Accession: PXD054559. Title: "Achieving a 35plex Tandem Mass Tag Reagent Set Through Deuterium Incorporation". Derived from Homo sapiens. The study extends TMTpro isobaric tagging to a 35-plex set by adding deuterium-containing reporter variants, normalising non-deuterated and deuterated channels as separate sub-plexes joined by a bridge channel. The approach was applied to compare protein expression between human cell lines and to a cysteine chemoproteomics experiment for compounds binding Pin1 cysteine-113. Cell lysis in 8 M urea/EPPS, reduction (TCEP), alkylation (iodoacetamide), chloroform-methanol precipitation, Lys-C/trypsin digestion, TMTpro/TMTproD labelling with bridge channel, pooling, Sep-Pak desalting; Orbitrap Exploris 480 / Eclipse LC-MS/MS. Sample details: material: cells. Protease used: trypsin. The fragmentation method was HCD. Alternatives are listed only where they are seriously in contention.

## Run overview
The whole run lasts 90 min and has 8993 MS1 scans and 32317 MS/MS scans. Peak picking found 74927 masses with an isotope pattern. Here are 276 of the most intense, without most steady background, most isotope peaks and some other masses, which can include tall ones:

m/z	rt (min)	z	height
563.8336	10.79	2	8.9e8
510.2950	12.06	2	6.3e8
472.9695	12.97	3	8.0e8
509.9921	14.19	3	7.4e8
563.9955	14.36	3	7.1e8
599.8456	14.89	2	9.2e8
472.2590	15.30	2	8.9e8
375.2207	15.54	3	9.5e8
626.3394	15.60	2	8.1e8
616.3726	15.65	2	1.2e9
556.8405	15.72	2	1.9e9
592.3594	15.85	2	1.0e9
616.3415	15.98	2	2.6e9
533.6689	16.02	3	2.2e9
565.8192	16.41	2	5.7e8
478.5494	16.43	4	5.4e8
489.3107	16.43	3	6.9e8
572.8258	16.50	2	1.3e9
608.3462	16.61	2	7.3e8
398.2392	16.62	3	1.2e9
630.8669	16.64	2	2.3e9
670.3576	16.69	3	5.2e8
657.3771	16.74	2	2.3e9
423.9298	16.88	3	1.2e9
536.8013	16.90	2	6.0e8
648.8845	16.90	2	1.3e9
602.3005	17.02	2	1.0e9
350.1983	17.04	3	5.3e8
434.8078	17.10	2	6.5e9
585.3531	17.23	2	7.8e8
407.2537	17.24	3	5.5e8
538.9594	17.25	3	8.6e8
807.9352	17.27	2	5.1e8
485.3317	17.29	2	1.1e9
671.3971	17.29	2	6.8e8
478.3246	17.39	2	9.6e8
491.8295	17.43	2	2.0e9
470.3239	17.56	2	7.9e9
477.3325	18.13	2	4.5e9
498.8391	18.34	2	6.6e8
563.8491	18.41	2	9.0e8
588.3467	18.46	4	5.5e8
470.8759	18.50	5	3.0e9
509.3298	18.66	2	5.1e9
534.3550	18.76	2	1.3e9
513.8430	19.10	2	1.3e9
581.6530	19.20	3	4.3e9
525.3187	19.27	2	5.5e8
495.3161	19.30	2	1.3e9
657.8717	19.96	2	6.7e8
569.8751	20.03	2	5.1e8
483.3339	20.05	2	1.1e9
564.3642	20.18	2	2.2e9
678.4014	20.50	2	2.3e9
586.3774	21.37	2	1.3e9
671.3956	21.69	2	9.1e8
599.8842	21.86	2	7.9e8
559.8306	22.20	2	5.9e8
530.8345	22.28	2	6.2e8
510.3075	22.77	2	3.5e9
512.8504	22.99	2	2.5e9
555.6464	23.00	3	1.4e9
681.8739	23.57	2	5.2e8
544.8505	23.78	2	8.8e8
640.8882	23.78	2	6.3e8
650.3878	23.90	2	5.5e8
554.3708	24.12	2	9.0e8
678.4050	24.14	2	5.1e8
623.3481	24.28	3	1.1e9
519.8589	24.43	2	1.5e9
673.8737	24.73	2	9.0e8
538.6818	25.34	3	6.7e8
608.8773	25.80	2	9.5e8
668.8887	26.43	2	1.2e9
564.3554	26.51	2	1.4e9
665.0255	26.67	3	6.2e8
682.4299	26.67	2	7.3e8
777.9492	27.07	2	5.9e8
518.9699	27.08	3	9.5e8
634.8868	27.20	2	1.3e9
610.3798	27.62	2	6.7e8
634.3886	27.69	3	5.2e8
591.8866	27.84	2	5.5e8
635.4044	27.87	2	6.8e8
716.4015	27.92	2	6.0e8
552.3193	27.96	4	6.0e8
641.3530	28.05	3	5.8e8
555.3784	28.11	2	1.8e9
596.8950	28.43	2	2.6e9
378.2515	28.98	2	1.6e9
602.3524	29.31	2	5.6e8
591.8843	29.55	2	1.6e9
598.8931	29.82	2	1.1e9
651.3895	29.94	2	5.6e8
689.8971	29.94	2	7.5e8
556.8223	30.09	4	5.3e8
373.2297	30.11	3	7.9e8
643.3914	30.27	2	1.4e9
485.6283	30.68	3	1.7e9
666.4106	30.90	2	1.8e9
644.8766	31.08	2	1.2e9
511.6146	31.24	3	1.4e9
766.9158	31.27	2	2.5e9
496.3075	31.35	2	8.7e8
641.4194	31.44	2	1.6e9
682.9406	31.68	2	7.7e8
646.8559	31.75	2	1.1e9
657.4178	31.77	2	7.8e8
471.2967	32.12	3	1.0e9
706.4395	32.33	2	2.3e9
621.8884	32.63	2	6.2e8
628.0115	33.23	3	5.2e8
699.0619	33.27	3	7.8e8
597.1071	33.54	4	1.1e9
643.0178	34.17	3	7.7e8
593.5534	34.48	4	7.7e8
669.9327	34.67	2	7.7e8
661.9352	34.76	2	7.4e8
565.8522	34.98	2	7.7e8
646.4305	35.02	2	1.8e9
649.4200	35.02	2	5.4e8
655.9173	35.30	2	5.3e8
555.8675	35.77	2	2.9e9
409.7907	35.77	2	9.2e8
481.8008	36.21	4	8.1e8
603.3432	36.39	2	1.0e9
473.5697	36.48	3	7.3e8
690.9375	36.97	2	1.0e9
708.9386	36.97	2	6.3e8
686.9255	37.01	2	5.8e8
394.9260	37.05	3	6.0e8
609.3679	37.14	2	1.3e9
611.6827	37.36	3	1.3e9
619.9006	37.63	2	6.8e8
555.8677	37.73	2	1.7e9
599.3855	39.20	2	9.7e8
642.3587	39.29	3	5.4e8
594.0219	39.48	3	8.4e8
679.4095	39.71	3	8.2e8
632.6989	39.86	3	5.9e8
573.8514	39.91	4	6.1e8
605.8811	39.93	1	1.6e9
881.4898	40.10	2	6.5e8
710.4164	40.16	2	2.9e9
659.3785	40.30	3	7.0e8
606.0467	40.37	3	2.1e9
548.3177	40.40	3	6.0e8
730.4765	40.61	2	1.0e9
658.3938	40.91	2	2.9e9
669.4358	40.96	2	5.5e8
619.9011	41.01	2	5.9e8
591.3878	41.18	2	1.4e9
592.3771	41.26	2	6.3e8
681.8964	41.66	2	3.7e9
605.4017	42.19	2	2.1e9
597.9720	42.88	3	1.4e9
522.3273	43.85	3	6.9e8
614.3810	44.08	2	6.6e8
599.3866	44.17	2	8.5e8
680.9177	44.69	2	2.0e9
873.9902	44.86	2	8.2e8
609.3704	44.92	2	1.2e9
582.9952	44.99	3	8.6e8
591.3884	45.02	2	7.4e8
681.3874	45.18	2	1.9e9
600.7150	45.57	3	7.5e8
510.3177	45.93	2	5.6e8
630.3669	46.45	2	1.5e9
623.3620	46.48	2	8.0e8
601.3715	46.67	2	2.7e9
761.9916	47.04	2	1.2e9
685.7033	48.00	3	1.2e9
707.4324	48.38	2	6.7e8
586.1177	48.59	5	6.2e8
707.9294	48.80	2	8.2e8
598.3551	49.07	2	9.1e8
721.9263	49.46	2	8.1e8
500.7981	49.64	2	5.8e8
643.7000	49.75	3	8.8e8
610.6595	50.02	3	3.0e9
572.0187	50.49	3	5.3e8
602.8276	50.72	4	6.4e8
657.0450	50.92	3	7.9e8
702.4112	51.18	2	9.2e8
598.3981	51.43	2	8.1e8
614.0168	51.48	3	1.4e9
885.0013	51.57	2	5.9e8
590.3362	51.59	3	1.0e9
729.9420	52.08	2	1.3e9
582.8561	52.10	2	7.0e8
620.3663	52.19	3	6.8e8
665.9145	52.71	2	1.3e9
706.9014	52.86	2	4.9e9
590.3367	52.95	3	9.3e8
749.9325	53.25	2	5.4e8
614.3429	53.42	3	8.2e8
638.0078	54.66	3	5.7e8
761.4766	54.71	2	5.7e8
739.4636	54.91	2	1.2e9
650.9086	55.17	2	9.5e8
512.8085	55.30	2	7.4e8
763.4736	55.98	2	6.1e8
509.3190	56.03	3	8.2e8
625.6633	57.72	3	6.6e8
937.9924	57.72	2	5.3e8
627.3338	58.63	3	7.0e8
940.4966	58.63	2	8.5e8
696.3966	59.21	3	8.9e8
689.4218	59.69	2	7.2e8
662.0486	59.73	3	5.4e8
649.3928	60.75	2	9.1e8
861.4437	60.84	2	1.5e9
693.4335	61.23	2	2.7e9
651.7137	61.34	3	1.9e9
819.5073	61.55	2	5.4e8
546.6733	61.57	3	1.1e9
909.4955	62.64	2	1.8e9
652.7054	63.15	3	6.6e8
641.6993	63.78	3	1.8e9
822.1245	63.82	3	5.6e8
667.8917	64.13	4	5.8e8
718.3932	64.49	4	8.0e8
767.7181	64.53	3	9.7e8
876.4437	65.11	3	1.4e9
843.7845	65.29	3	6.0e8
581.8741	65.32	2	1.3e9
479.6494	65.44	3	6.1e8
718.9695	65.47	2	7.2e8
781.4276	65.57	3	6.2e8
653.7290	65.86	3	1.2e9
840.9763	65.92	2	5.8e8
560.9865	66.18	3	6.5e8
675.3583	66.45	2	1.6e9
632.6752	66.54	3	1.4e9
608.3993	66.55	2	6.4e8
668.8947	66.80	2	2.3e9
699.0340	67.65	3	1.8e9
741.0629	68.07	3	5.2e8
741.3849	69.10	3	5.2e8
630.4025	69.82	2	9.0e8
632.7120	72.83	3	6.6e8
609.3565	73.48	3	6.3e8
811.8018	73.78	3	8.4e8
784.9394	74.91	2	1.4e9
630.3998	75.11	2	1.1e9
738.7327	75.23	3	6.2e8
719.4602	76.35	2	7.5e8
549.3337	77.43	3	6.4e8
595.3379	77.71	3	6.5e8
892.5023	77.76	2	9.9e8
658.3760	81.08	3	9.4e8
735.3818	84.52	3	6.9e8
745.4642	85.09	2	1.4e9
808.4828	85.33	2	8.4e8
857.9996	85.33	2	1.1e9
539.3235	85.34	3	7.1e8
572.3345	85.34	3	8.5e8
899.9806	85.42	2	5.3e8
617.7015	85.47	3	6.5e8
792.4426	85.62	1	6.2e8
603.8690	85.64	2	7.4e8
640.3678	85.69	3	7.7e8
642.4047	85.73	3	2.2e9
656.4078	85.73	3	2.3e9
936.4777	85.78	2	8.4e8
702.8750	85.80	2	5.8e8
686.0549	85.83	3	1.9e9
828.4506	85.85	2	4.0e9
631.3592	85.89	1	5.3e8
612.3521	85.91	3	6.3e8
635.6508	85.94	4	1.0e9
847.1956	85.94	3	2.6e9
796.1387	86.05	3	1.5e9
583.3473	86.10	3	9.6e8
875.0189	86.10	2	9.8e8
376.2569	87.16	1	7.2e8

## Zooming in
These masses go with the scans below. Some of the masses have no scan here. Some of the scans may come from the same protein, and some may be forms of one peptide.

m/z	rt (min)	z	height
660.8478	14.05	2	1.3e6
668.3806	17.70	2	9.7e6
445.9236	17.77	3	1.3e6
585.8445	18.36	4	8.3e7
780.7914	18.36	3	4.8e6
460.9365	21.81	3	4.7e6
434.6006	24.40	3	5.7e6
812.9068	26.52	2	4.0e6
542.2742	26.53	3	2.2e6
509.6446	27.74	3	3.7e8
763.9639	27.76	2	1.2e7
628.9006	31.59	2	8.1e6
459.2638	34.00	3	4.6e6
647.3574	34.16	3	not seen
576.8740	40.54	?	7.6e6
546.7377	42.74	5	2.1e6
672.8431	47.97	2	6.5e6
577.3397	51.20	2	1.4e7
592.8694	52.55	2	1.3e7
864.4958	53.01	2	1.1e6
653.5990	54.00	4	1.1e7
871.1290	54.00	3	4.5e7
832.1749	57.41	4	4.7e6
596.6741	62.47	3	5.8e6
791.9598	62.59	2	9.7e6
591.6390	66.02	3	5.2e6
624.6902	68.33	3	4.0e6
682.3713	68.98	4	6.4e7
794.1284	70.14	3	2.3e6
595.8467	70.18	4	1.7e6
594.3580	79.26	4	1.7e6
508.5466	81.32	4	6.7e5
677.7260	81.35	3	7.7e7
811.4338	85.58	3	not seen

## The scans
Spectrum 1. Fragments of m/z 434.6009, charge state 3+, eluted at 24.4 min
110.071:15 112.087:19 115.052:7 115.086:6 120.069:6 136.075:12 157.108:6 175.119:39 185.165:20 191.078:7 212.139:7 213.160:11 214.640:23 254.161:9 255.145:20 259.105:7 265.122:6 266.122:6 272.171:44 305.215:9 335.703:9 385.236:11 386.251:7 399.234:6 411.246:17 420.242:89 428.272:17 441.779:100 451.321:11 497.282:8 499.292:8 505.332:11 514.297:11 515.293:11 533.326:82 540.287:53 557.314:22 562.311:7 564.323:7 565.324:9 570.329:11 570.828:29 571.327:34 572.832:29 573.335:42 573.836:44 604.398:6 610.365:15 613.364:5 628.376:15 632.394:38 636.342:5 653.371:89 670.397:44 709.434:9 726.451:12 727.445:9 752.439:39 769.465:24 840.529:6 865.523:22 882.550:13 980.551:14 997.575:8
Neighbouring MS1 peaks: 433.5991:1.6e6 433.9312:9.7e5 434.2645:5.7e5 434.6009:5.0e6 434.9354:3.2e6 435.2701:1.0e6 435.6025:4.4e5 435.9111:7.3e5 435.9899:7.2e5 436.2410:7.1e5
Proposed peptide: (+304.21)-DLVIERPR
Probability: 99%
Source protein: Protein PRRC2C (PRRC2C, Q9Y520)
Fragment ions: 112.087 (imm(R-NH3)) | 157.108 (y1-H2O+) | 175.119 (y1+) | 185.165 (internal LV-CO) | 213.160 (internal LV) | 214.640 (y3++) | 254.161 (y2-H2O+) | 255.145 (y2-NH3+) | 272.171 (y2+) | 305.215 (cleaved tag) | 335.703 (y5++) | 385.236 (y6++) | 399.234 (internal IER) | 411.246 (y3-NH3+) | 420.242 (b1+) | 428.272 (y3+) | 441.779 (y7++) | 505.332 (a2+) | 533.326 (b2+) | 540.287 (y4-NH3+) | 557.314 (y4+) | 604.398 (a3+) | 632.394 (b3+) | 653.371 (y5-NH3+) | 670.397 (y5+) | 752.439 (y6-NH3+) | 769.465 (y6+) | 865.523 (y7-NH3+) | 882.550 (y7+)

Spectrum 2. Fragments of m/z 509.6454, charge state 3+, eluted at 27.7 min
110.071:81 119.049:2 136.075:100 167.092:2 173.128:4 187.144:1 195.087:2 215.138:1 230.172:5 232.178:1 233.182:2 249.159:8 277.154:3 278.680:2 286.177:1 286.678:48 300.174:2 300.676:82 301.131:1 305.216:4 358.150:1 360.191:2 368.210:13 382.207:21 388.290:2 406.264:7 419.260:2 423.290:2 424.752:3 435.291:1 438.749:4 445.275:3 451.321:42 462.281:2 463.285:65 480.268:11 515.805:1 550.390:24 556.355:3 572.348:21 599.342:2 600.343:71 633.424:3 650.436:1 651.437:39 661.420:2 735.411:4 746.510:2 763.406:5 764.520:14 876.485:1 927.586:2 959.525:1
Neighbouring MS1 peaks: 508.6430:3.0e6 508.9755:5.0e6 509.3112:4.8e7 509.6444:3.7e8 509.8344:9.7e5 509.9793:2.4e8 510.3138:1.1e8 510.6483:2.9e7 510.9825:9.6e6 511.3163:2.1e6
Proposed peptide: (+304.21)-TGHYLTVK(+304.21)
Probability: 99%
Source protein: ATP-dependent RNA helicase DHX15 (DHX15, O43143)
Fragment ions: 110.071 (imm(H)) | 136.075 (imm(Y)) | 167.092 (internal GH-CO) | 187.144 (internal LT-CO) | 195.087 (internal GH) | 215.138 (internal LT) | 249.159 (internal YL-CO) | 277.154 (internal YL) | 300.676 (b3++) | 301.131 (internal HY) | 305.216 (cleaved tag) | 358.150 (internal GHY) | 382.207 (b4++) | 406.264 (b1+) | 435.291 (a2+) | 438.749 (b5++) | 445.275 (b2-H2O+) | 451.321 (y1+) | 463.285 (b2+) | 480.268 (b6-H2O++) | 550.390 (y2+) | 572.348 (a3+) | 600.343 (b3+) | 633.424 (y3-H2O+) | 651.437 (y3+) | 735.411 (a4+) | 746.510 (y4-H2O+) | 763.406 (b4+) | 764.520 (y4+) | 876.485 (b5+) | 927.586 (y5+) | 959.525 (b6-H2O+)

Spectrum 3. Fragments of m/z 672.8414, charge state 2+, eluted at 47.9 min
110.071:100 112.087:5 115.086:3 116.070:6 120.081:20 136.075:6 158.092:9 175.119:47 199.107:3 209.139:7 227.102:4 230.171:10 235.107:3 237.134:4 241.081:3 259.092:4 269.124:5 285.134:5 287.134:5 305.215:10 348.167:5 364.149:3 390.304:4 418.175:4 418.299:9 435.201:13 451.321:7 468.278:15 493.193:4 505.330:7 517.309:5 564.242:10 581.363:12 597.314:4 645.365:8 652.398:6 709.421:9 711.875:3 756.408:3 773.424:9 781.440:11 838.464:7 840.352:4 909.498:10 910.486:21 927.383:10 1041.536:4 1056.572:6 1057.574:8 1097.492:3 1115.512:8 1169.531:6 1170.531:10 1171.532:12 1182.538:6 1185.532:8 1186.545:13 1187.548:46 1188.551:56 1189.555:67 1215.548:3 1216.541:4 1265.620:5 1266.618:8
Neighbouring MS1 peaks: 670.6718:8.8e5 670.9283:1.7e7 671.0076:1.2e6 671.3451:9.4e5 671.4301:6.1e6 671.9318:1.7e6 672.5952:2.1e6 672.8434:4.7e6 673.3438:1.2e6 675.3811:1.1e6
Proposed peptide: (+304.21)-LSFEEMER
Probability: 99%
Source protein: Nexilin (NEXN, Q0ZGT2)
Fragment ions: 112.087 (imm(R-NH3)) | 120.081 (imm(F)) | 158.092 (y1-NH3+) | 175.119 (y1+) | 287.134 (y2-NH3+) | 305.215 (cleaved tag) | 364.149 (internal SFE) | 390.304 (a1+) | 418.175 (y3-NH3+) | 418.299 (b1+) | 435.201 (y3+) | 493.193 (internal SFEE) | 505.330 (b2+) | 564.242 (y4+) | 652.398 (b3+) | 781.440 (b4+) | 840.352 (y6+) | 910.486 (b5+) | 927.383 (y7+) | 1041.536 (b6+)

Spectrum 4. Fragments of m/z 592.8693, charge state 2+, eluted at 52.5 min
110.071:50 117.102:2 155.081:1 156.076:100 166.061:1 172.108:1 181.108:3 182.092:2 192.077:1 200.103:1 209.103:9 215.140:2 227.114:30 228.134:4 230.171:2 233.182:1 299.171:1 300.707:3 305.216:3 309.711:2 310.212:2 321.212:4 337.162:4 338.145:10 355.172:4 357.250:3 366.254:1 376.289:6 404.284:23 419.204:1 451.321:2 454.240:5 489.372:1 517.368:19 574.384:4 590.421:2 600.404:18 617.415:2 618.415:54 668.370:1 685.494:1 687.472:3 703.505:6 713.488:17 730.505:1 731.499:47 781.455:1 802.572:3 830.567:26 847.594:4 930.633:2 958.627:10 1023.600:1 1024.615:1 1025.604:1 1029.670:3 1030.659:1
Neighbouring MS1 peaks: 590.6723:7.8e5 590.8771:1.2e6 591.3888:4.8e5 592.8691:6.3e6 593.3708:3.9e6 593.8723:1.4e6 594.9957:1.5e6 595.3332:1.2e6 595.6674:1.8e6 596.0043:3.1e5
Proposed peptide: (+304.21)-VLVPPAER
Probability: 30%
Source protein: Tektin-like protein 1 (TEKTL1, Q8IYK2), if the peptide is right
Fragment ions: 305.216 (cleaved tag) | 376.289 (a1+) | 404.284 (b1+) | 454.240 (y4-H2O+) | 489.372 (a2+) | 517.368 (b2+) | 668.370 (y6+) | 685.494 (a4+) | 713.488 (b4+) | 781.455 (y7+)

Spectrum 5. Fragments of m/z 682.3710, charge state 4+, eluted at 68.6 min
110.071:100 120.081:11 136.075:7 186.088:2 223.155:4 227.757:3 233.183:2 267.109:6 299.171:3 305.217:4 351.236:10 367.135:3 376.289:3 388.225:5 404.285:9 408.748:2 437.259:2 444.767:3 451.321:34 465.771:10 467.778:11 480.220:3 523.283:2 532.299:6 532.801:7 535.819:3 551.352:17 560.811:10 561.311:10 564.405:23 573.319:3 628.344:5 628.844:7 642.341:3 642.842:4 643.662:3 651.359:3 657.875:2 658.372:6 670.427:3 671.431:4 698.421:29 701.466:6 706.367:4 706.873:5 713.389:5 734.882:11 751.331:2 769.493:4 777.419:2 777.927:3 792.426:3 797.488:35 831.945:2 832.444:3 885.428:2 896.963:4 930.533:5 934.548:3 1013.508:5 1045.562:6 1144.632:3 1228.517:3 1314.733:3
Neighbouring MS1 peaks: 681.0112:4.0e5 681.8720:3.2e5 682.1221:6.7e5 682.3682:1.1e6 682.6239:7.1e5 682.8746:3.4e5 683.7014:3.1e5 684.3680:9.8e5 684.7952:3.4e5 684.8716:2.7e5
Proposed peptide: (+304.21)-VFFVHEGYQGLVDGGDHIK(+304.21) at M+1
Probability: 90%
Source protein: ATP-dependent 6-phosphofructokinase, muscle type (PFKM, P08237)
Fragment ions: 110.071 (imm(H)) | 120.081 (imm(F)) | 136.075 (imm(Y)) | 186.088 (internal QG) | 267.109 (internal HE) | 299.171 (internal QGL) | 305.217 (cleaved tag) | 351.236 (y3++) | 367.135 (internal GGDH) | 376.289 (a1+) | 404.285 (b1+) | 408.748 (y4++) | 437.259 (y5++) | 451.321 (y1+) | 465.771 (y6++) | 467.778 (b5++) | 523.283 (y7++) | 532.299 (b6++) | 532.801 (b6++ isotope) | 551.352 (b2+) | 560.811 (b7++) | 561.311 (b7++ isotope) | 564.405 (y2+) | 642.341 (b8++) | 642.842 (b8++ isotope) | 643.662 (y15+++) | 657.875 (y10++) | 658.372 (y10++ isotope) | 670.427 (a3+) | 671.431 (a3+ isotope) | 698.421 (b3+) | 701.466 (y3+) | 706.367 (b9++) | 706.873 (b9++ isotope) | 713.389 (y11-NH3++) | 734.882 (b10++) | 769.493 (a4+) | 797.488 (b4+) | 831.945 (y13++) | 832.444 (b12-NH3++) | 930.533 (y6+) | 934.548 (b5+) | 1045.562 (y7+) | 1144.632 (y8+) | 1314.733 (y10+)

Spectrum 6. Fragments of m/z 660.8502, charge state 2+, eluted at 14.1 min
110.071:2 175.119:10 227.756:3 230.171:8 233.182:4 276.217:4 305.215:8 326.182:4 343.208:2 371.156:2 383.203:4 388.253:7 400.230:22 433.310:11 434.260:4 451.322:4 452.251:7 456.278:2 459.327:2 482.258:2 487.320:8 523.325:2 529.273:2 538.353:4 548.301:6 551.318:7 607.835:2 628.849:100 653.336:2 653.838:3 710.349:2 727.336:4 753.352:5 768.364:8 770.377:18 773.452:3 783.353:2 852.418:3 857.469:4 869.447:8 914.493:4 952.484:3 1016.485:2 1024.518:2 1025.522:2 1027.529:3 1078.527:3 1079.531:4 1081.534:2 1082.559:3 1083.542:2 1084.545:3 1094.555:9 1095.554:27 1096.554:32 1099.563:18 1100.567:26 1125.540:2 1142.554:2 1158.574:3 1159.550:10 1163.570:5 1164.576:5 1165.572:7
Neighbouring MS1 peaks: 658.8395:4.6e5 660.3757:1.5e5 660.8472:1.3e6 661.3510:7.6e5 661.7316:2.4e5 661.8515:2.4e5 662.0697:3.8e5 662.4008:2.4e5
Proposed peptide: (+304.21)-M(+15.99)VPGSEGPAR
Probability: 99%
Source protein: Mediator of RNA polymerase II transcription subunit 25 (MED25, Q71SY5)
Fragment ions: 175.119 (y1+) | 305.215 (cleaved tag) | 326.182 (y3-NH3+) | 343.208 (y3+) | 383.203 (y4-NH3+) | 400.230 (y4+) | 452.251 (b1+) | 487.320 (b2-CH4SO+) | 523.325 (a2+) | 529.273 (y5+) | 551.318 (b2+) | 628.849 (precursor-CH4SO++) | 753.352 (y8-NH3+) | 770.377 (y8+) | 852.418 (y9-NH3+) | 857.469 (b6-CH4SO+) | 869.447 (y9+) | 914.493 (b7-CH4SO+)

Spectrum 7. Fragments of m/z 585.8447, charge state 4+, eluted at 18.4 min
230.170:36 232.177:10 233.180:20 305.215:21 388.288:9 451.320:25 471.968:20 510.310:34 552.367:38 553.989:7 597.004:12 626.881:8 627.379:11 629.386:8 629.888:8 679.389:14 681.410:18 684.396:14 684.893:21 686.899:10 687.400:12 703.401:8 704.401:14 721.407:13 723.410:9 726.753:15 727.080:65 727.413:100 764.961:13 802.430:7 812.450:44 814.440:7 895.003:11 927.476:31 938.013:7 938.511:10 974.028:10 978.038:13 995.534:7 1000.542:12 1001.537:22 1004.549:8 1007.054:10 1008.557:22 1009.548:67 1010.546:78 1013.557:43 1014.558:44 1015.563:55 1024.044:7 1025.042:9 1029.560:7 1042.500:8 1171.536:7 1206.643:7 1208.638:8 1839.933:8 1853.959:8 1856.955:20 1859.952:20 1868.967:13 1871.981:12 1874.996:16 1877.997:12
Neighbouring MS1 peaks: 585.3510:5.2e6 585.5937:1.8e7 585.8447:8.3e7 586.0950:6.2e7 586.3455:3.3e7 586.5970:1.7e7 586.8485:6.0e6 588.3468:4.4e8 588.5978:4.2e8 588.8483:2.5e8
Proposed peptide: (+304.21)-K(+304.21)K(+304.21)EDDMETK(+304.21)
Probability: 99%
Source protein: Protein phosphatase methylesterase 1 (PPME1, Q9Y570)
Fragment ions: 305.215 (cleaved tag) | 451.320 (y1+) | 471.968 (b4+++) | 510.310 (b5+++) | 552.367 (y2+) | 553.989 (b6+++) | 597.004 (b7+++) | 681.410 (y3+) | 764.961 (b5++) | 802.430 (y8++) | 812.450 (y4+) | 895.003 (b7++) | 927.476 (y5+) | 1042.500 (y6+) | 1171.536 (y7+)

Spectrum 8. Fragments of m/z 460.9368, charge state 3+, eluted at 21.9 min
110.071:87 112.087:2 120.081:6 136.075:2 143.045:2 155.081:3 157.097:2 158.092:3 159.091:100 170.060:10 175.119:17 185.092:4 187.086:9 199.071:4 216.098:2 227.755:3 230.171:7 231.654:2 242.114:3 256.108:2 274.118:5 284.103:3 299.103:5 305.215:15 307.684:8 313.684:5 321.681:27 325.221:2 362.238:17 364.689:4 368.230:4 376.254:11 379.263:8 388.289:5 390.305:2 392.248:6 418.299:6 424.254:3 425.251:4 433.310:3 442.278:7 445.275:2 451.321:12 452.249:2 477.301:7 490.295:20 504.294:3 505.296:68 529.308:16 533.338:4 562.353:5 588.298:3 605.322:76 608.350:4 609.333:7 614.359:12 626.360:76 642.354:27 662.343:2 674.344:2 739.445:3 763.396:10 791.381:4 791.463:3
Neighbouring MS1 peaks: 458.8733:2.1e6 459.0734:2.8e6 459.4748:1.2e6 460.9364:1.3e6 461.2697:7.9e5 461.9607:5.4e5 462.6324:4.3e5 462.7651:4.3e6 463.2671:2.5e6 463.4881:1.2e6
Proposed peptide: (+304.21)-AEHIPSGPLR
Probability: 99%
Source protein: Protein PRRC2C (PRRC2C, Q9Y520)
Fragment ions: 110.071 (imm(H)) | 112.087 (imm(R-NH3)) | 155.081 (internal GP) | 157.097 (internal PS-CO) | 158.092 (y1-NH3+) | 175.119 (y1+) | 185.092 (internal PS) | 242.114 (internal PSG) | 305.215 (cleaved tag) | 313.684 (y6++) | 321.681 (b3++) | 368.230 (y3-NH3+) | 376.254 (b1+) | 425.251 (y4-NH3+) | 442.278 (y4+) | 452.249 (internal PSGPL) | 477.301 (a2+) | 505.296 (b2+) | 529.308 (y5+) | 608.350 (y6-H2O+) | 609.333 (y6-NH3+) | 614.359 (a3+) | 626.360 (y6+) | 642.354 (b3+) | 739.445 (y7+)

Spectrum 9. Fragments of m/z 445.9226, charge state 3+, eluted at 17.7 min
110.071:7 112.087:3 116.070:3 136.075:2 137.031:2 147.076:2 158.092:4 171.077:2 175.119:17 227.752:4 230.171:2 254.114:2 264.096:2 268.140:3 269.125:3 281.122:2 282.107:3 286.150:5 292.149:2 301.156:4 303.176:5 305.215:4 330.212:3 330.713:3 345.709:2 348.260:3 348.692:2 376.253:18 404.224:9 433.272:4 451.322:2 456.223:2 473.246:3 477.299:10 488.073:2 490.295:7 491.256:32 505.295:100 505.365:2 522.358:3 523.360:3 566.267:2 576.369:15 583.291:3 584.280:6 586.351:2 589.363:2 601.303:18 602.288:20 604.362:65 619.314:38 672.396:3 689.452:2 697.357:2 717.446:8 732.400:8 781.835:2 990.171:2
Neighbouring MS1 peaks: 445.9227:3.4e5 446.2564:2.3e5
Proposed peptide: (+304.21)-AEVLQSTQR
Probability: 99%
Source protein: Protein PRRC2C (PRRC2C, Q9Y520)
Fragment ions: 112.087 (imm(R-NH3)) | 158.092 (y1-NH3+) | 175.119 (y1+) | 286.150 (y2-NH3+) | 301.156 (y5-H2O++) | 303.176 (y2+) | 305.215 (cleaved tag) | 348.260 (a1+) | 376.253 (b1+) | 404.224 (y3+) | 473.246 (y4-H2O+) | 477.299 (a2+) | 491.256 (y4+) | 505.295 (b2+) | 576.369 (a3+) | 586.351 (b3-H2O+) | 601.303 (y5-H2O+) | 602.288 (y5-NH3+) | 604.362 (b3+) | 619.314 (y5+) | 689.452 (a4+) | 717.446 (b4+) | 732.400 (y6+)

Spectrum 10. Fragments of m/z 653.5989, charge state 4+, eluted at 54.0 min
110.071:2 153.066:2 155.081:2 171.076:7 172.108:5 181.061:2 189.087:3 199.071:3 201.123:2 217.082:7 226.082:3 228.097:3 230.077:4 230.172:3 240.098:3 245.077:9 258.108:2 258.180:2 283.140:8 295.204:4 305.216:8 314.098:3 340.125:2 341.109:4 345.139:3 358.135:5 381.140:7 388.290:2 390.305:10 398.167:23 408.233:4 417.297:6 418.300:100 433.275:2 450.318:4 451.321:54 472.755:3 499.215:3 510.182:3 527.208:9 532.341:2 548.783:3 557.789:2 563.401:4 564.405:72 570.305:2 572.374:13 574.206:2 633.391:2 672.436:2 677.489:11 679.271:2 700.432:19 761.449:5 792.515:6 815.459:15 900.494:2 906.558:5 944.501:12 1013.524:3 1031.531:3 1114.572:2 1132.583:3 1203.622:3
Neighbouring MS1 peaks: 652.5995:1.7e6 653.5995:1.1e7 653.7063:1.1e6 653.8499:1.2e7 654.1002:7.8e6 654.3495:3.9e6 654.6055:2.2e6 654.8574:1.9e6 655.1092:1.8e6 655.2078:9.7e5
Proposed peptide: (+304.21)-LPGQDESTAGTSEQNDILK(+304.21)
Probability: 99%
Source protein: Protein PRRC2C (PRRC2C, Q9Y520)
Fragment ions: 155.081 (internal PG) | 171.076 (internal ST-H2O) | 189.087 (internal ST) | 199.071 (internal ES-H2O) | 217.082 (internal ES) | 230.077 (internal ND) | 240.098 (internal EQ-H2O) | 245.077 (internal DE) | 258.108 (internal EQ) | 283.140 (internal PGQ) | 305.216 (cleaved tag) | 345.139 (internal SEQ) | 358.135 (internal QND) | 390.305 (a1+) | 398.167 (internal PGQD) | 418.300 (b1+) | 451.321 (y1+) | 527.208 (internal PGQDE) | 564.405 (y2+) | 572.374 (b3+) | 672.436 (a4+) | 677.489 (y3+) | 700.432 (b4+) | 792.515 (y4+) | 815.459 (b5+) | 906.558 (y5+) | 944.501 (b6+) | 1013.524 (b7-H2O+) | 1031.531 (b7+) | 1114.572 (b8-H2O+) | 1132.583 (b8+) | 1203.622 (b9+)

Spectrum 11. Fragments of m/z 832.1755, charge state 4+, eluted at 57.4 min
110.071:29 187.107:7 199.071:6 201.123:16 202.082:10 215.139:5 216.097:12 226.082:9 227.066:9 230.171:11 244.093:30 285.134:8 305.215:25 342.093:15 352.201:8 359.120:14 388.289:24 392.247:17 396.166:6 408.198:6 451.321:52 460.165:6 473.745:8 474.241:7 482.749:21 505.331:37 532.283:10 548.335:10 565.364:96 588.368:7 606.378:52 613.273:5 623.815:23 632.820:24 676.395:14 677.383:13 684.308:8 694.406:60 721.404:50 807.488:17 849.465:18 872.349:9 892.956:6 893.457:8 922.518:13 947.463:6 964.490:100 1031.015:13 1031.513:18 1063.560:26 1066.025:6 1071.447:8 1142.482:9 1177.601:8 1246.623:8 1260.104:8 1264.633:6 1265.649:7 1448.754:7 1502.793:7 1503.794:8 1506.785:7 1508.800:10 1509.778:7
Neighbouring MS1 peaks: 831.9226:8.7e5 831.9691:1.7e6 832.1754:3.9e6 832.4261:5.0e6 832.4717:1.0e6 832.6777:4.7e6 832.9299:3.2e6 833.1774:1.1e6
Proposed peptide: (+304.21)-SLTDQDVNSLAAQHFESQQDLENK(+304.21)
Probability: 99%
Source protein: Ferry endosomal RAB5 effector complex subunit 3 (FERRY3, Q9NQ89)
Fragment ions: 110.071 (imm(H)) | 201.123 (internal SL) | 202.082 (internal NS) | 215.139 (internal LT) | 216.097 (internal SQ) | 244.093 (internal DQ) | 285.134 (internal HF) | 305.215 (cleaved tag) | 359.120 (internal DQD) | 392.247 (b1+) | 408.198 (internal AAQH) | 451.321 (y1+) | 460.165 (internal TDQD) | 505.331 (b2+) | 548.335 (y2-NH3+) | 565.364 (y2+) | 588.368 (b3-H2O+) | 606.378 (b3+) | 676.395 (y3-H2O+) | 677.383 (y3-NH3+) | 694.406 (y3+) | 721.404 (b4+) | 807.488 (y4+) | 849.465 (b5+) | 892.956 (b14++) | 893.457 (b14++ isotope) | 922.518 (y5+) | 947.463 (b6-NH3+) | 964.490 (b6+) | 1031.015 (b16++) | 1031.513 (b16++ isotope) | 1063.560 (b7+) | 1066.025 (b17-NH3++) | 1177.601 (b8+) | 1246.623 (b9-H2O+) | 1260.104 (b20++) | 1264.633 (b9+) | 1448.754 (b11+)

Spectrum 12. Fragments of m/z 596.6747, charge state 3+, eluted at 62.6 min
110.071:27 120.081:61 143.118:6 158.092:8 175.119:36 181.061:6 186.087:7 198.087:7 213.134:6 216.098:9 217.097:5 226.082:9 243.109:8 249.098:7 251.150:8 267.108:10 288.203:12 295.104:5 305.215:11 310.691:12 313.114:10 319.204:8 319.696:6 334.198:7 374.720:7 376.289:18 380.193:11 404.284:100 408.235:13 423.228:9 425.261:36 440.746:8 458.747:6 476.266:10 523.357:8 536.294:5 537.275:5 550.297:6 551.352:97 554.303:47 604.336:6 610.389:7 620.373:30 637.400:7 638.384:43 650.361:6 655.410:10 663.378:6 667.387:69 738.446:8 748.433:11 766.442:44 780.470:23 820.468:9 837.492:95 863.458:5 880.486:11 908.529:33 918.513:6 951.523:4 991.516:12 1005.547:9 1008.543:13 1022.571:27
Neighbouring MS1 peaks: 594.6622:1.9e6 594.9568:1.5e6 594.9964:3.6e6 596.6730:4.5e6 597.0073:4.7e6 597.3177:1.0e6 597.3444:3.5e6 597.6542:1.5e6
Proposed peptide: (+304.21)-VFSQNAGLLEHLR
Probability: 99%
Source protein: Zinc finger and SCAN domain-containing protein 26 (ZSCAN26, Q16670)
Fragment ions: 110.071 (imm(H)) | 120.081 (imm(F)) | 158.092 (y1-NH3+) | 175.119 (y1+) | 186.087 (internal NA) | 198.087 (internal SQ-H2O) | 213.134 (y3++) | 216.098 (internal SQ) | 243.109 (internal QN) | 249.098 (internal EH-H2O) | 251.150 (internal HL) | 267.108 (internal EH) | 288.203 (y2+) | 305.215 (cleaved tag) | 334.198 (y5++) | 376.289 (a1+) | 380.193 (internal LEH) | 404.284 (b1+) | 408.235 (y3-NH3+) | 425.261 (y3+) | 523.357 (a2+) | 536.294 (y4-H2O+) | 537.275 (y4-NH3+) | 551.352 (b2+) | 554.303 (y4+) | 610.389 (a3+) | 620.373 (b3-H2O+) | 638.384 (b3+) | 650.361 (y5-NH3+) | 667.387 (y5+) | 738.446 (a4+) | 748.433 (b4-H2O+) | 766.442 (b4+) | 780.470 (y6+) | 820.468 (y7-NH3+) | 837.492 (y7+) | 863.458 (b5-NH3+) | 880.486 (b5+) | 908.529 (y8+) | 951.523 (b6+) | 991.516 (b7-NH3+) | 1005.547 (y9-NH3+) | 1008.543 (b7+) | 1022.571 (y9+)

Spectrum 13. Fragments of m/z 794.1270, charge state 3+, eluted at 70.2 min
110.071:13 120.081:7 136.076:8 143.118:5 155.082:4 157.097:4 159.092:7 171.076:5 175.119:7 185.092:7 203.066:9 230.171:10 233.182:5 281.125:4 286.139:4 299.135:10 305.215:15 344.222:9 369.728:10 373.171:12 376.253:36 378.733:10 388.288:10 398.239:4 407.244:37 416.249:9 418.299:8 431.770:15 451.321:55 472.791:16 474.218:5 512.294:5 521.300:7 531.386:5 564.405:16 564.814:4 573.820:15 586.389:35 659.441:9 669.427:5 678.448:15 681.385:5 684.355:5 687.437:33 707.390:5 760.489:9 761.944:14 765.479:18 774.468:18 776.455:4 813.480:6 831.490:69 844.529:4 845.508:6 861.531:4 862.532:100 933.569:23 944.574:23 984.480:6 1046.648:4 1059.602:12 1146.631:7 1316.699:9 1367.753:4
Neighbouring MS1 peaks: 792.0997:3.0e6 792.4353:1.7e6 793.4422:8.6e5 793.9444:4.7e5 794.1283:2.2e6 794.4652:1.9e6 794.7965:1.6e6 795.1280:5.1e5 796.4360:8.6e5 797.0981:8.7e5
Proposed peptide: (+304.21)-APLTSGIDSSTLAPSNLK(+304.21)
Probability: 99%
Source protein: Zinc finger protein 217 (ZNF217, O75362)
Fragment ions: 157.097 (internal PS-CO) | 185.092 (internal PS) | 203.066 (internal DS) | 281.125 (internal PSN-H2O) | 286.139 (internal GID) | 299.135 (internal PSN) | 305.215 (cleaved tag) | 373.171 (internal SGID) | 376.253 (b1+) | 431.770 (y5++) | 451.321 (y1+) | 564.405 (y2+) | 586.389 (b3+) | 659.441 (a4+) | 669.427 (b4-H2O+) | 678.448 (y3+) | 687.437 (b4+) | 765.479 (y4+) | 774.468 (b5+) | 813.480 (b6-H2O+) | 831.490 (b6+) | 844.529 (y5-H2O+) | 845.508 (y5-NH3+) | 862.532 (y5+) | 933.569 (y6+) | 944.574 (b7+) | 1046.648 (y7+) | 1059.602 (b8+) | 1146.631 (b9+) | 1316.699 (b11-H2O+)

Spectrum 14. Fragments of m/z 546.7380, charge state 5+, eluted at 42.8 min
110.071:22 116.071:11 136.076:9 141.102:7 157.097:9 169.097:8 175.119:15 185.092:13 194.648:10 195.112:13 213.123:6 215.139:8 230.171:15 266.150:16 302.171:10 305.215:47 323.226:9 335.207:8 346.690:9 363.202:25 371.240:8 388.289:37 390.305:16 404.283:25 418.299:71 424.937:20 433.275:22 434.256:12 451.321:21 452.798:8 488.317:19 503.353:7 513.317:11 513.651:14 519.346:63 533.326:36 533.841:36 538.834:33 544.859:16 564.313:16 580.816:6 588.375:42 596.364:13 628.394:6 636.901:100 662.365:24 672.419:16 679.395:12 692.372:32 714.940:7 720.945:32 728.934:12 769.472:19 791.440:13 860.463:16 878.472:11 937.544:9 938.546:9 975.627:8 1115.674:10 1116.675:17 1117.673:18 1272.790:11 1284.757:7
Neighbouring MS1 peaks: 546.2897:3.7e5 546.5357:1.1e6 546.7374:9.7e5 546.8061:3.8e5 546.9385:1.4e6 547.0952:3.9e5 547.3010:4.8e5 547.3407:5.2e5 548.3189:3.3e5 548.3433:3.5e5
Proposed peptide: (+304.21)-VEEK(+304.21)PPPAPSIATK(+304.21)PVR at M+1
Probability: 99%
Source protein: Protein PRRC2C (PRRC2C, Q9Y520)
Fragment ions: 175.119 (y1+) | 266.150 (internal PPA) | 305.215 (cleaved tag) | 363.202 (internal PPPA) | 371.240 (y3+) | 404.283 (b1+) | 424.937 (y9+++) | 452.798 (y5++) | 488.317 (y6++) | 513.317 (y12+++) | 513.651 (y12+++ isotope) | 533.326 (b2+) | 538.834 (b4-H2O++) | 544.859 (y7++) | 588.375 (y8++) | 596.364 (b5++) | 628.394 (y9-NH3++) | 636.901 (y9++) | 662.365 (b3+) | 672.419 (y10++) | 720.945 (y11++) | 728.934 (b8++) | 769.472 (y12++) | 975.627 (y6+) | 1272.790 (y9+)

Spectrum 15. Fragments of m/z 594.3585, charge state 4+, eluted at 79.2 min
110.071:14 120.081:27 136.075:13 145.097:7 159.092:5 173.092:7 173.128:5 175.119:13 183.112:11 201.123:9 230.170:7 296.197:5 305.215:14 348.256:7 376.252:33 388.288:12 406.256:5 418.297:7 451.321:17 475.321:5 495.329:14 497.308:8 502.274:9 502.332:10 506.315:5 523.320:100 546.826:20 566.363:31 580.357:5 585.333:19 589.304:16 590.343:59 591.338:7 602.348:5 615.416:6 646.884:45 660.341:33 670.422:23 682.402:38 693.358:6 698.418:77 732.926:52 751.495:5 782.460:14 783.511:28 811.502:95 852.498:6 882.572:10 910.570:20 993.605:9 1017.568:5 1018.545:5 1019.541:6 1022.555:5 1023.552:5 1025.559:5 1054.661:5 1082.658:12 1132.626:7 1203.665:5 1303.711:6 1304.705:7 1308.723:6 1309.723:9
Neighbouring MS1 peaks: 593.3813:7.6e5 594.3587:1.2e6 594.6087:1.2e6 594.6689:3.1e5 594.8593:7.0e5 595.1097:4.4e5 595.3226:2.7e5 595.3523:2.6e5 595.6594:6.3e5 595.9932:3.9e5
Proposed peptide: IRVESLLVTAISK(+304.21)ASAQQR
Probability: 99%
Source protein: ATP-dependent RNA helicase DHX15 (DHX15, O43143)
Fragment ions: 145.097 (internal TA-CO) | 173.092 (internal TA) | 173.128 (internal SL-CO) | 175.119 (y1+) | 183.112 (internal SL-H2O) | 201.123 (internal SL) | 305.215 (cleaved tag) | 406.256 (b7++) | 497.308 (b9-H2O++) | 502.274 (y4+) | 506.315 (b9++) | 546.826 (y7++) | 585.333 (b5+) | 589.304 (y5+) | 590.343 (y8++) | 646.884 (y9++) | 660.341 (y6+) | 670.422 (a6+) | 682.402 (y10++) | 698.418 (b6+) | 732.926 (y11++) | 782.460 (y12++) | 783.511 (a7+) | 811.502 (b7+) | 882.572 (a8+) | 910.570 (b8+) | 993.605 (b9-H2O+) | 1054.661 (a10+) | 1082.658 (b10+)

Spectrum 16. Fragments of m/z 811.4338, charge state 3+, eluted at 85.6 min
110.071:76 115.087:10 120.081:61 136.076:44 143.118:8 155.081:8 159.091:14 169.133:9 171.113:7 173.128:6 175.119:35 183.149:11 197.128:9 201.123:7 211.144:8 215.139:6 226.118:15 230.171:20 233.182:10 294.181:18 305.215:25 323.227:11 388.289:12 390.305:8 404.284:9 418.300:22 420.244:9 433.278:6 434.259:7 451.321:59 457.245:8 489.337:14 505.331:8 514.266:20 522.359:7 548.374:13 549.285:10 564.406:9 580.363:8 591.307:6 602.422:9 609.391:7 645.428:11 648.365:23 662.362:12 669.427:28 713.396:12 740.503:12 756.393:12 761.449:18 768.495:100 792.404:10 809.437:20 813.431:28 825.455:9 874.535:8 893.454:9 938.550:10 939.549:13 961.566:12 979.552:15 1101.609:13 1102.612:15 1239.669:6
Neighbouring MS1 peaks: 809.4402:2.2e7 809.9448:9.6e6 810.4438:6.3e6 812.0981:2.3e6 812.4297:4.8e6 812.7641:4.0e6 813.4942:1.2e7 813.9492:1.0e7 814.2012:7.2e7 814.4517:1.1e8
Proposed peptide: (+304.21)-TGEAETITSHYLFALGVYR
Probability: 90%
Source protein: ER lumen protein-retaining receptor 1 (KDELR1, P24390)
Fragment ions: 110.071 (imm(H)) | 120.081 (imm(F)) | 136.076 (imm(Y)) | 175.119 (y1+) | 305.215 (cleaved tag) | 792.404 (b5+) | 825.455 (y7+) | 893.454 (b6+) | 938.550 (y8+) | 1101.609 (y9+) | 1102.612 (y9+ isotope)

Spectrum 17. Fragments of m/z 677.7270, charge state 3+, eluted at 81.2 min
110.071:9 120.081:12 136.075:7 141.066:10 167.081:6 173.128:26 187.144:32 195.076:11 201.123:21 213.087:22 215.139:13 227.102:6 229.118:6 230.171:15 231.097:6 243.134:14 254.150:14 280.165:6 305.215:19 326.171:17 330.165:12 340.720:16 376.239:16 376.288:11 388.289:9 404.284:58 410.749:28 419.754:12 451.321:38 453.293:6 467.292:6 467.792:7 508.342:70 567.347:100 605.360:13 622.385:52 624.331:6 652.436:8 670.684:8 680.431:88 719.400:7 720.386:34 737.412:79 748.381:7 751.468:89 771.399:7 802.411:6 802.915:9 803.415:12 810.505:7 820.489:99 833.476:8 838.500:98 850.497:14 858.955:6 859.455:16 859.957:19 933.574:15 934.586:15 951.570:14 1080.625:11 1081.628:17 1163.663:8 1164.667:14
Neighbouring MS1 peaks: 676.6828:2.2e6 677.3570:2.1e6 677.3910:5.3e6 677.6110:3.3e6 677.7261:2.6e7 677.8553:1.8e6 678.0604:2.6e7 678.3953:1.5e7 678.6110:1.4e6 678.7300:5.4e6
Proposed peptide: (+304.21)-VYLASLETLDNGK(+304.21)
Probability: 99%
Source protein: Aldehyde dehydrogenase X, mitochondrial (ALDH1B1, P30837)
Fragment ions: 136.075 (imm(Y)) | 173.128 (internal SL-CO) | 187.144 (internal TL-CO) | 201.123 (internal SL) | 213.087 (internal ET-H2O) | 215.139 (internal TL) | 229.118 (internal LD) | 231.097 (internal ET) | 243.134 (internal LE) | 305.215 (cleaved tag) | 330.165 (internal SLE) | 376.288 (a1+) | 404.284 (b1+) | 451.321 (y1+) | 508.342 (y2+) | 567.347 (b2+) | 605.360 (y3-NH3+) | 622.385 (y3+) | 652.436 (a3+) | 680.431 (b3+) | 719.400 (y4-H2O+) | 720.386 (y4-NH3+) | 737.412 (y4+) | 751.468 (b4+) | 810.505 (a5+) | 820.489 (b5-H2O+) | 833.476 (y5-NH3+) | 838.500 (b5+) | 850.497 (y5+) | 933.574 (b6-H2O+) | 1080.625 (b7+) | 1163.663 (b8-H2O+)

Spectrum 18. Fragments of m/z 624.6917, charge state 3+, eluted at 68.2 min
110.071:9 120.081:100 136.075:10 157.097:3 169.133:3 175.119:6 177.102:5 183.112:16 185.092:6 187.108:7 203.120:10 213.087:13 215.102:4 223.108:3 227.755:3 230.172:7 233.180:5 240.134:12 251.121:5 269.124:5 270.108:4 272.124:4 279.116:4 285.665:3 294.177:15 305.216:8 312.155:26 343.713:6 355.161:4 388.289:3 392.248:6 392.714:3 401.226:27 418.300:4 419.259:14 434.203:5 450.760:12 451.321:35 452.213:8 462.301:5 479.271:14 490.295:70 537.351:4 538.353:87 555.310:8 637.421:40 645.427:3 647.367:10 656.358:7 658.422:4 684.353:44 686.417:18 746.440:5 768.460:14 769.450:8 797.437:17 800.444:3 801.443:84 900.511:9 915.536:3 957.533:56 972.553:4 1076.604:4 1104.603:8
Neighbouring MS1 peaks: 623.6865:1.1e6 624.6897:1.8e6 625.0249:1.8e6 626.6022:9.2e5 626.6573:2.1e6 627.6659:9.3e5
Proposed peptide: (+304.21)-NAPVDVGFMVSK(+304.21)
Probability: 99%
Source protein: Little elongation complex subunit 1 (ICE1, Q9Y2F5)
Fragment ions: 120.081 (imm(F)) | 157.097 (internal VG) | 187.108 (internal VS) | 215.102 (internal VD) | 251.121 (internal FM-CO) | 272.124 (internal DVG) | 279.116 (internal FM) | 305.216 (cleaved tag) | 312.155 (internal PVD) | 419.259 (b1+) | 451.321 (y1+) | 462.301 (a2+) | 490.295 (b2+) | 538.353 (y2+) | 637.421 (y3+) | 658.422 (a4+) | 686.417 (b4+) | 768.460 (y4+) | 801.443 (b5+) | 900.511 (b6+) | 915.536 (y5+) | 957.533 (b7+) | 972.553 (y6+) | 1076.604 (a8+) | 1104.603 (b8+)

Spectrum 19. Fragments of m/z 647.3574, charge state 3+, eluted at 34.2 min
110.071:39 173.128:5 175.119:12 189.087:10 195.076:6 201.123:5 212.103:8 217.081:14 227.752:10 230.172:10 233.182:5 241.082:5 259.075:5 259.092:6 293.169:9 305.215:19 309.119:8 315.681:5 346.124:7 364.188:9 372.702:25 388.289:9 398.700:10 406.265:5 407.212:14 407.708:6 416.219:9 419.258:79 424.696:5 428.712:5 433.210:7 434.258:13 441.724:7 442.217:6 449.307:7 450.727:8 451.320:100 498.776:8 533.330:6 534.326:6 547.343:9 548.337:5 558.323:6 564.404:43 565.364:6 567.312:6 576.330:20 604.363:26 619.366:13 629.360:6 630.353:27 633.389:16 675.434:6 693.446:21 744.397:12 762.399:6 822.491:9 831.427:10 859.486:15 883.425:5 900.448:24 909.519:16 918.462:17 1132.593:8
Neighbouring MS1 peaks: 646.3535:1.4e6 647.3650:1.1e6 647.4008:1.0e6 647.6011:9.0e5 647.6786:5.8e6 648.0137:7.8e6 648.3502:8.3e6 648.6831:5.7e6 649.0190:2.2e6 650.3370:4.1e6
Proposed peptide: (+304.21)-NPNNSSLSEEIK(+304.21)
Probability: 99%
Source protein: Ferry endosomal RAB5 effector complex subunit 3 (FERRY3, Q9NQ89)
Fragment ions: 173.128 (internal SL-CO) | 189.087 (internal SE-CO) | 201.123 (internal SL) | 212.103 (internal PN) | 217.081 (internal SE) | 241.082 (internal EE-H2O) | 259.092 (internal EE) | 305.215 (cleaved tag) | 346.124 (internal SEE) | 419.258 (b1+) | 451.320 (y1+) | 564.404 (y2+) | 630.353 (b3+) | 675.434 (y3-H2O+) | 693.446 (y3+) | 744.397 (b4+) | 822.491 (y4+) | 831.427 (b5+) | 900.448 (b6-H2O+) | 909.519 (y5+) | 918.462 (b6+)

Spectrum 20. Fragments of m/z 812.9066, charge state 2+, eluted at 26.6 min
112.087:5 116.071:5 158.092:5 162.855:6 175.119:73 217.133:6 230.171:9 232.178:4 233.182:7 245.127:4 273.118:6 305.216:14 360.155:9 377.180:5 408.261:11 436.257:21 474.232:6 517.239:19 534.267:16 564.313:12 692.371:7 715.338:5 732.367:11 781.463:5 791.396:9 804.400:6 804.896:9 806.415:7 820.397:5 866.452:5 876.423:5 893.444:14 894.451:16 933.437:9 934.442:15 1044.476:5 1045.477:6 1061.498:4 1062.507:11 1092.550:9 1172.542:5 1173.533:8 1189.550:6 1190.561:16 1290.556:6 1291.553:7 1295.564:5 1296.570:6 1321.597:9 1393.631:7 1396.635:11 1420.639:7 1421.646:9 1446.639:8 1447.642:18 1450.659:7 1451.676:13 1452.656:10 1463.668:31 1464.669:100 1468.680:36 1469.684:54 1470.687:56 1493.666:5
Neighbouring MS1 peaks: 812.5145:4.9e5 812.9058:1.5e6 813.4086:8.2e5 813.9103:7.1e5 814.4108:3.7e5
Proposed peptide: (+304.21)-MQQGGSPTPFDR
Probability: 99%
Source protein: ATP-dependent 6-phosphofructokinase, muscle type (PFKM, P08237)
Fragment ions: 112.087 (imm(R-NH3)) | 158.092 (y1-NH3+) | 175.119 (y1+) | 273.118 (y2-NH3+) | 305.216 (cleaved tag) | 360.155 (internal PFD) | 408.261 (a1+) | 436.257 (b1+) | 517.239 (y4-NH3+) | 534.267 (y4+) | 564.313 (b2+) | 692.371 (b3+) | 715.338 (y6-NH3+) | 732.367 (y6+) | 804.400 (precursor-NH3++) | 804.896 (precursor-NH3++ isotope) | 806.415 (b5+) | 876.423 (y8+) | 893.444 (b6+) | 933.437 (y9+) | 1044.476 (y10-NH3+) | 1045.477 (y10-NH3+ isotope) | 1061.498 (y10+) | 1172.542 (y11-NH3+) | 1189.550 (y11+)

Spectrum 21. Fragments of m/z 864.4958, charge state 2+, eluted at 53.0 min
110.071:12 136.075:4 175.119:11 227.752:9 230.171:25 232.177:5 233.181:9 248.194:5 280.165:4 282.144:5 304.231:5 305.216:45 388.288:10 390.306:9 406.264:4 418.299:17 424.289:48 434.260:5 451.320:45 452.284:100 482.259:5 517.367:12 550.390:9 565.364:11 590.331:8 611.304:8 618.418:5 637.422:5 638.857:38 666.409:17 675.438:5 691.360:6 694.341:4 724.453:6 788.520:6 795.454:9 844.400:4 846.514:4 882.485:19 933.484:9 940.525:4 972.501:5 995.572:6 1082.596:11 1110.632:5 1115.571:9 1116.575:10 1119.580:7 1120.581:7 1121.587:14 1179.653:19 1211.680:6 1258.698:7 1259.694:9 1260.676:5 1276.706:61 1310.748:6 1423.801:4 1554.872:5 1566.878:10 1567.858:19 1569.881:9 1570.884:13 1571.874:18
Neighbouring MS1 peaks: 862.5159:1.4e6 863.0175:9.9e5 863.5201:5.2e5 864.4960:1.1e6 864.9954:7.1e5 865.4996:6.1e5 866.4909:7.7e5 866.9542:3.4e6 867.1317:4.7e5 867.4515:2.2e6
Proposed peptide: (+304.21)-FPPSLSETNK(+304.21)
Probability: 99%
Source protein: Protein PRRC2C (PRRC2C, Q9Y520)
Fragment ions: 282.144 (internal PPS) | 305.216 (cleaved tag) | 424.289 (a1+) | 451.320 (y1+) | 452.284 (b1+) | 482.259 (internal PPSLS) | 565.364 (y2+) | 590.331 (y8++) | 611.304 (internal PPSLSE) | 638.857 (y9++) | 666.409 (y3+) | 795.454 (y4+) | 882.485 (y5+) | 995.572 (y6+) | 1082.596 (y7+) | 1179.653 (y8+) | 1258.698 (y9-H2O+) | 1259.694 (y9-H2O+ isotope) | 1276.706 (y9+)
Likely interfering peptide: (+304.21)-IVTGLSESSVK(+304.21), charge 2, m/z 864.53; its peaks: 517.367 (b2+) | 550.390 (y2+) | 618.418 (b3+) | 637.422 (y3+) | 675.438 (b4+) | 724.453 (y4+) | 788.520 (b5+) | 940.525 (y6+) | 1110.632 (y8+) | 1211.680 (y9+) | 1310.748 (y10+)

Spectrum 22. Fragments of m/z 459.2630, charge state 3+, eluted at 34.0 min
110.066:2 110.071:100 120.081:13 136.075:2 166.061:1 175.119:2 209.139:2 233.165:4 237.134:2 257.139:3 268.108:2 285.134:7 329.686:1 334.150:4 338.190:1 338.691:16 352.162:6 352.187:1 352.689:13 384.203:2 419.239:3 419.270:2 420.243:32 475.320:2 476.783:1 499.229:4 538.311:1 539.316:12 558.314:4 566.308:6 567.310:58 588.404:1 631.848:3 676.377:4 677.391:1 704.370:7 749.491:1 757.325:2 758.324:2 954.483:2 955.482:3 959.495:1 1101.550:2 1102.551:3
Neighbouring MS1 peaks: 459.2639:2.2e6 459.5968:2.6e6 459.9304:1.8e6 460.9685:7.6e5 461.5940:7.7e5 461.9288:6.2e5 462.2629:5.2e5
Proposed peptide: unassigned

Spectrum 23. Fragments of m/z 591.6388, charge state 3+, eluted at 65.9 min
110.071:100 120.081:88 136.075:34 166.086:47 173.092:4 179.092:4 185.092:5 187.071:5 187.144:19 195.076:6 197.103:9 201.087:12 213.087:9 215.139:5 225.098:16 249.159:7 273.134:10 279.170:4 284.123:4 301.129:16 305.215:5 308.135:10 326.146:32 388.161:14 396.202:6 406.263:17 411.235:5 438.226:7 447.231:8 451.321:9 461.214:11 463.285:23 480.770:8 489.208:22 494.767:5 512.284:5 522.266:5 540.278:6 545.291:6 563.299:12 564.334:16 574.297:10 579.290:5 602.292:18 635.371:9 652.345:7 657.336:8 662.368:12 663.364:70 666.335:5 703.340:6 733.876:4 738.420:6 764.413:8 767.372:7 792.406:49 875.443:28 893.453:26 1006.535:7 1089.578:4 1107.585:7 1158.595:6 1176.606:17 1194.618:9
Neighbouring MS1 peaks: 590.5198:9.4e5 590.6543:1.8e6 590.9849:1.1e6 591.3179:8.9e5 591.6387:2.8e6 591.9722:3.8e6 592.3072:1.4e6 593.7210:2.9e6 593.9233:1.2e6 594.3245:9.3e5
Against scan 16, the neutral mass is about 659.39 Da lighter. Shared peaks include that scan's b5+ and b6+. Shifted by that mass: that scan's y8+ to 279.170 (y2+ here).
Proposed peptide: (+304.21)-TGEAETITSHYLF
Probability: 99%
Source protein: ER lumen protein-retaining receptor 1 (KDELR1, P24390)
Fragment ions: 110.071 (imm(H)) | 120.081 (imm(F)) | 136.075 (imm(Y)) | 166.086 (y1+) | 173.092 (internal EA-CO) | 187.071 (internal GE) | 187.144 (internal TI-CO) | 197.103 (internal SH-CO) | 201.087 (internal EA) | 215.139 (internal TI) | 225.098 (internal SH) | 273.134 (internal HY-CO) | 279.170 (y2+) | 301.129 (internal HY) | 305.215 (cleaved tag) | 308.135 (internal TSH-H2O) | 326.146 (internal TSH) | 388.161 (internal SHY) | 406.263 (b1+) | 463.285 (b2+) | 489.208 (internal TSHY) | 564.334 (a3+) | 579.290 (y4+) | 635.371 (a4+) | 657.336 (b10-H2O++) | 663.364 (b4+) | 764.413 (a5+) | 767.372 (y6+) | 792.406 (b5+) | 875.443 (b6-H2O+) | 893.453 (b6+) | 1006.535 (b7+) | 1089.578 (b8-H2O+) | 1107.585 (b8+) | 1176.606 (b9-H2O+) | 1194.618 (b9+)

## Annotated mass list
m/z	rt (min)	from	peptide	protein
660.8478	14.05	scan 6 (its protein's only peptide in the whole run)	(+304.21)-M(+15.99)VPGSEGPAR	MED25 (rests on one peptide)
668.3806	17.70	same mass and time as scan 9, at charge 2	(+304.21)-AEVLQSTQR	PRRC2C
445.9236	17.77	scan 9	(+304.21)-AEVLQSTQR	PRRC2C
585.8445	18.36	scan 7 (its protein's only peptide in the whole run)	(+304.21)-K(+304.21)K(+304.21)EDDMETK(+304.21)	PPME1 (rests on one peptide)
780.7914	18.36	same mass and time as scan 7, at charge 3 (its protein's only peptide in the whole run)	(+304.21)-K(+304.21)K(+304.21)EDDMETK(+304.21)	PPME1 (rests on one peptide)
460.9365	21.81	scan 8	(+304.21)-AEHIPSGPLR	PRRC2C
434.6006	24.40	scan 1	(+304.21)-DLVIERPR	PRRC2C
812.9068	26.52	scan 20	(+304.21)-MQQGGSPTPFDR	PFKM
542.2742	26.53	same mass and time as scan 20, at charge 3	(+304.21)-MQQGGSPTPFDR	PFKM
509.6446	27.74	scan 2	(+304.21)-TGHYLTVK(+304.21)	DHX15
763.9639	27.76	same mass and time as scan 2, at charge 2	(+304.21)-TGHYLTVK(+304.21)	DHX15
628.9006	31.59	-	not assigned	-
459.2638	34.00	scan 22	not assigned	-
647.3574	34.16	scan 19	(+304.21)-NPNNSSLSEEIK(+304.21)	FERRY3
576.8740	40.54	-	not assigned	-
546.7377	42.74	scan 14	(+304.21)-VEEK(+304.21)PPPAPSIATK(+304.21)PVR at M+1	PRRC2C
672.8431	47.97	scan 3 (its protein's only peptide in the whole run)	(+304.21)-LSFEEMER	NEXN (rests on one peptide)
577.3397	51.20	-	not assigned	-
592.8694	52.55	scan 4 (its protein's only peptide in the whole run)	(+304.21)-VLVPPAER (only a guess)	TEKTL1, if the peptide is right (rests on one peptide)
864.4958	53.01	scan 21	(+304.21)-FPPSLSETNK(+304.21)	PRRC2C
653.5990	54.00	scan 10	(+304.21)-LPGQDESTAGTSEQNDILK(+304.21)	PRRC2C
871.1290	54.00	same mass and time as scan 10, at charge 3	(+304.21)-LPGQDESTAGTSEQNDILK(+304.21)	PRRC2C
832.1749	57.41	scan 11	(+304.21)-SLTDQDVNSLAAQHFESQQDLENK(+304.21)	FERRY3
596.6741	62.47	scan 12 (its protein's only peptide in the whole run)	(+304.21)-VFSQNAGLLEHLR	ZSCAN26 (rests on one peptide)
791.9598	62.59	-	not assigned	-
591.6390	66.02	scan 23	(+304.21)-TGEAETITSHYLF	KDELR1
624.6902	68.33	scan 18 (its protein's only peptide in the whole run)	(+304.21)-NAPVDVGFMVSK(+304.21)	ICE1 (rests on one peptide)
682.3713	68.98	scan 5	(+304.21)-VFFVHEGYQGLVDGGDHIK(+304.21) at M+1	PFKM
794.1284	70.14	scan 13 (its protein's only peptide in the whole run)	(+304.21)-APLTSGIDSSTLAPSNLK(+304.21)	ZNF217 (rests on one peptide)
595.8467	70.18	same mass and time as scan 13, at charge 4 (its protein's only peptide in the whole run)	(+304.21)-APLTSGIDSSTLAPSNLK(+304.21)	ZNF217 (rests on one peptide)
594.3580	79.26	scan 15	IRVESLLVTAISK(+304.21)ASAQQR	DHX15
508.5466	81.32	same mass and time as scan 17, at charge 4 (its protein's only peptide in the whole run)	(+304.21)-VYLASLETLDNGK(+304.21)	ALDH1B1 (rests on one peptide)
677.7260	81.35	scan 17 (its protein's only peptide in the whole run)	(+304.21)-VYLASLETLDNGK(+304.21)	ALDH1B1 (rests on one peptide)
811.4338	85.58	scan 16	(+304.21)-TGEAETITSHYLFALGVYR	KDELR1

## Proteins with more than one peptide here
- Scans 1, 8, 9, 10, 14 and 21: 6 peptides of Protein PRRC2C (PRRC2C, Q9Y520). These scans cover residues 197-215, 267-276, 1145-1152, 1228-1237, 2815-2823 and 2864-2880 of its 2896 residues.
- Scans 2 and 15: 2 peptides of ATP-dependent RNA helicase DHX15 (DHX15, O43143). These scans cover residues 451-469 and 707-714 of its 795 residues.
- Scans 5 and 20: 2 peptides of ATP-dependent 6-phosphofructokinase, muscle type (PFKM, P08237). These scans cover residues 48-66 and 662-673 of its 780 residues.
- Scans 11 and 19: 2 peptides of Ferry endosomal RAB5 effector complex subunit 3 (FERRY3, Q9NQ89). These scans cover residues 184-207 and 236-247 of its 552 residues.
- Scans 16 and 23: 2 peptides of ER lumen protein-retaining receptor 1 (KDELR1, P24390). These scans cover residues 141-159 of its 212 residues.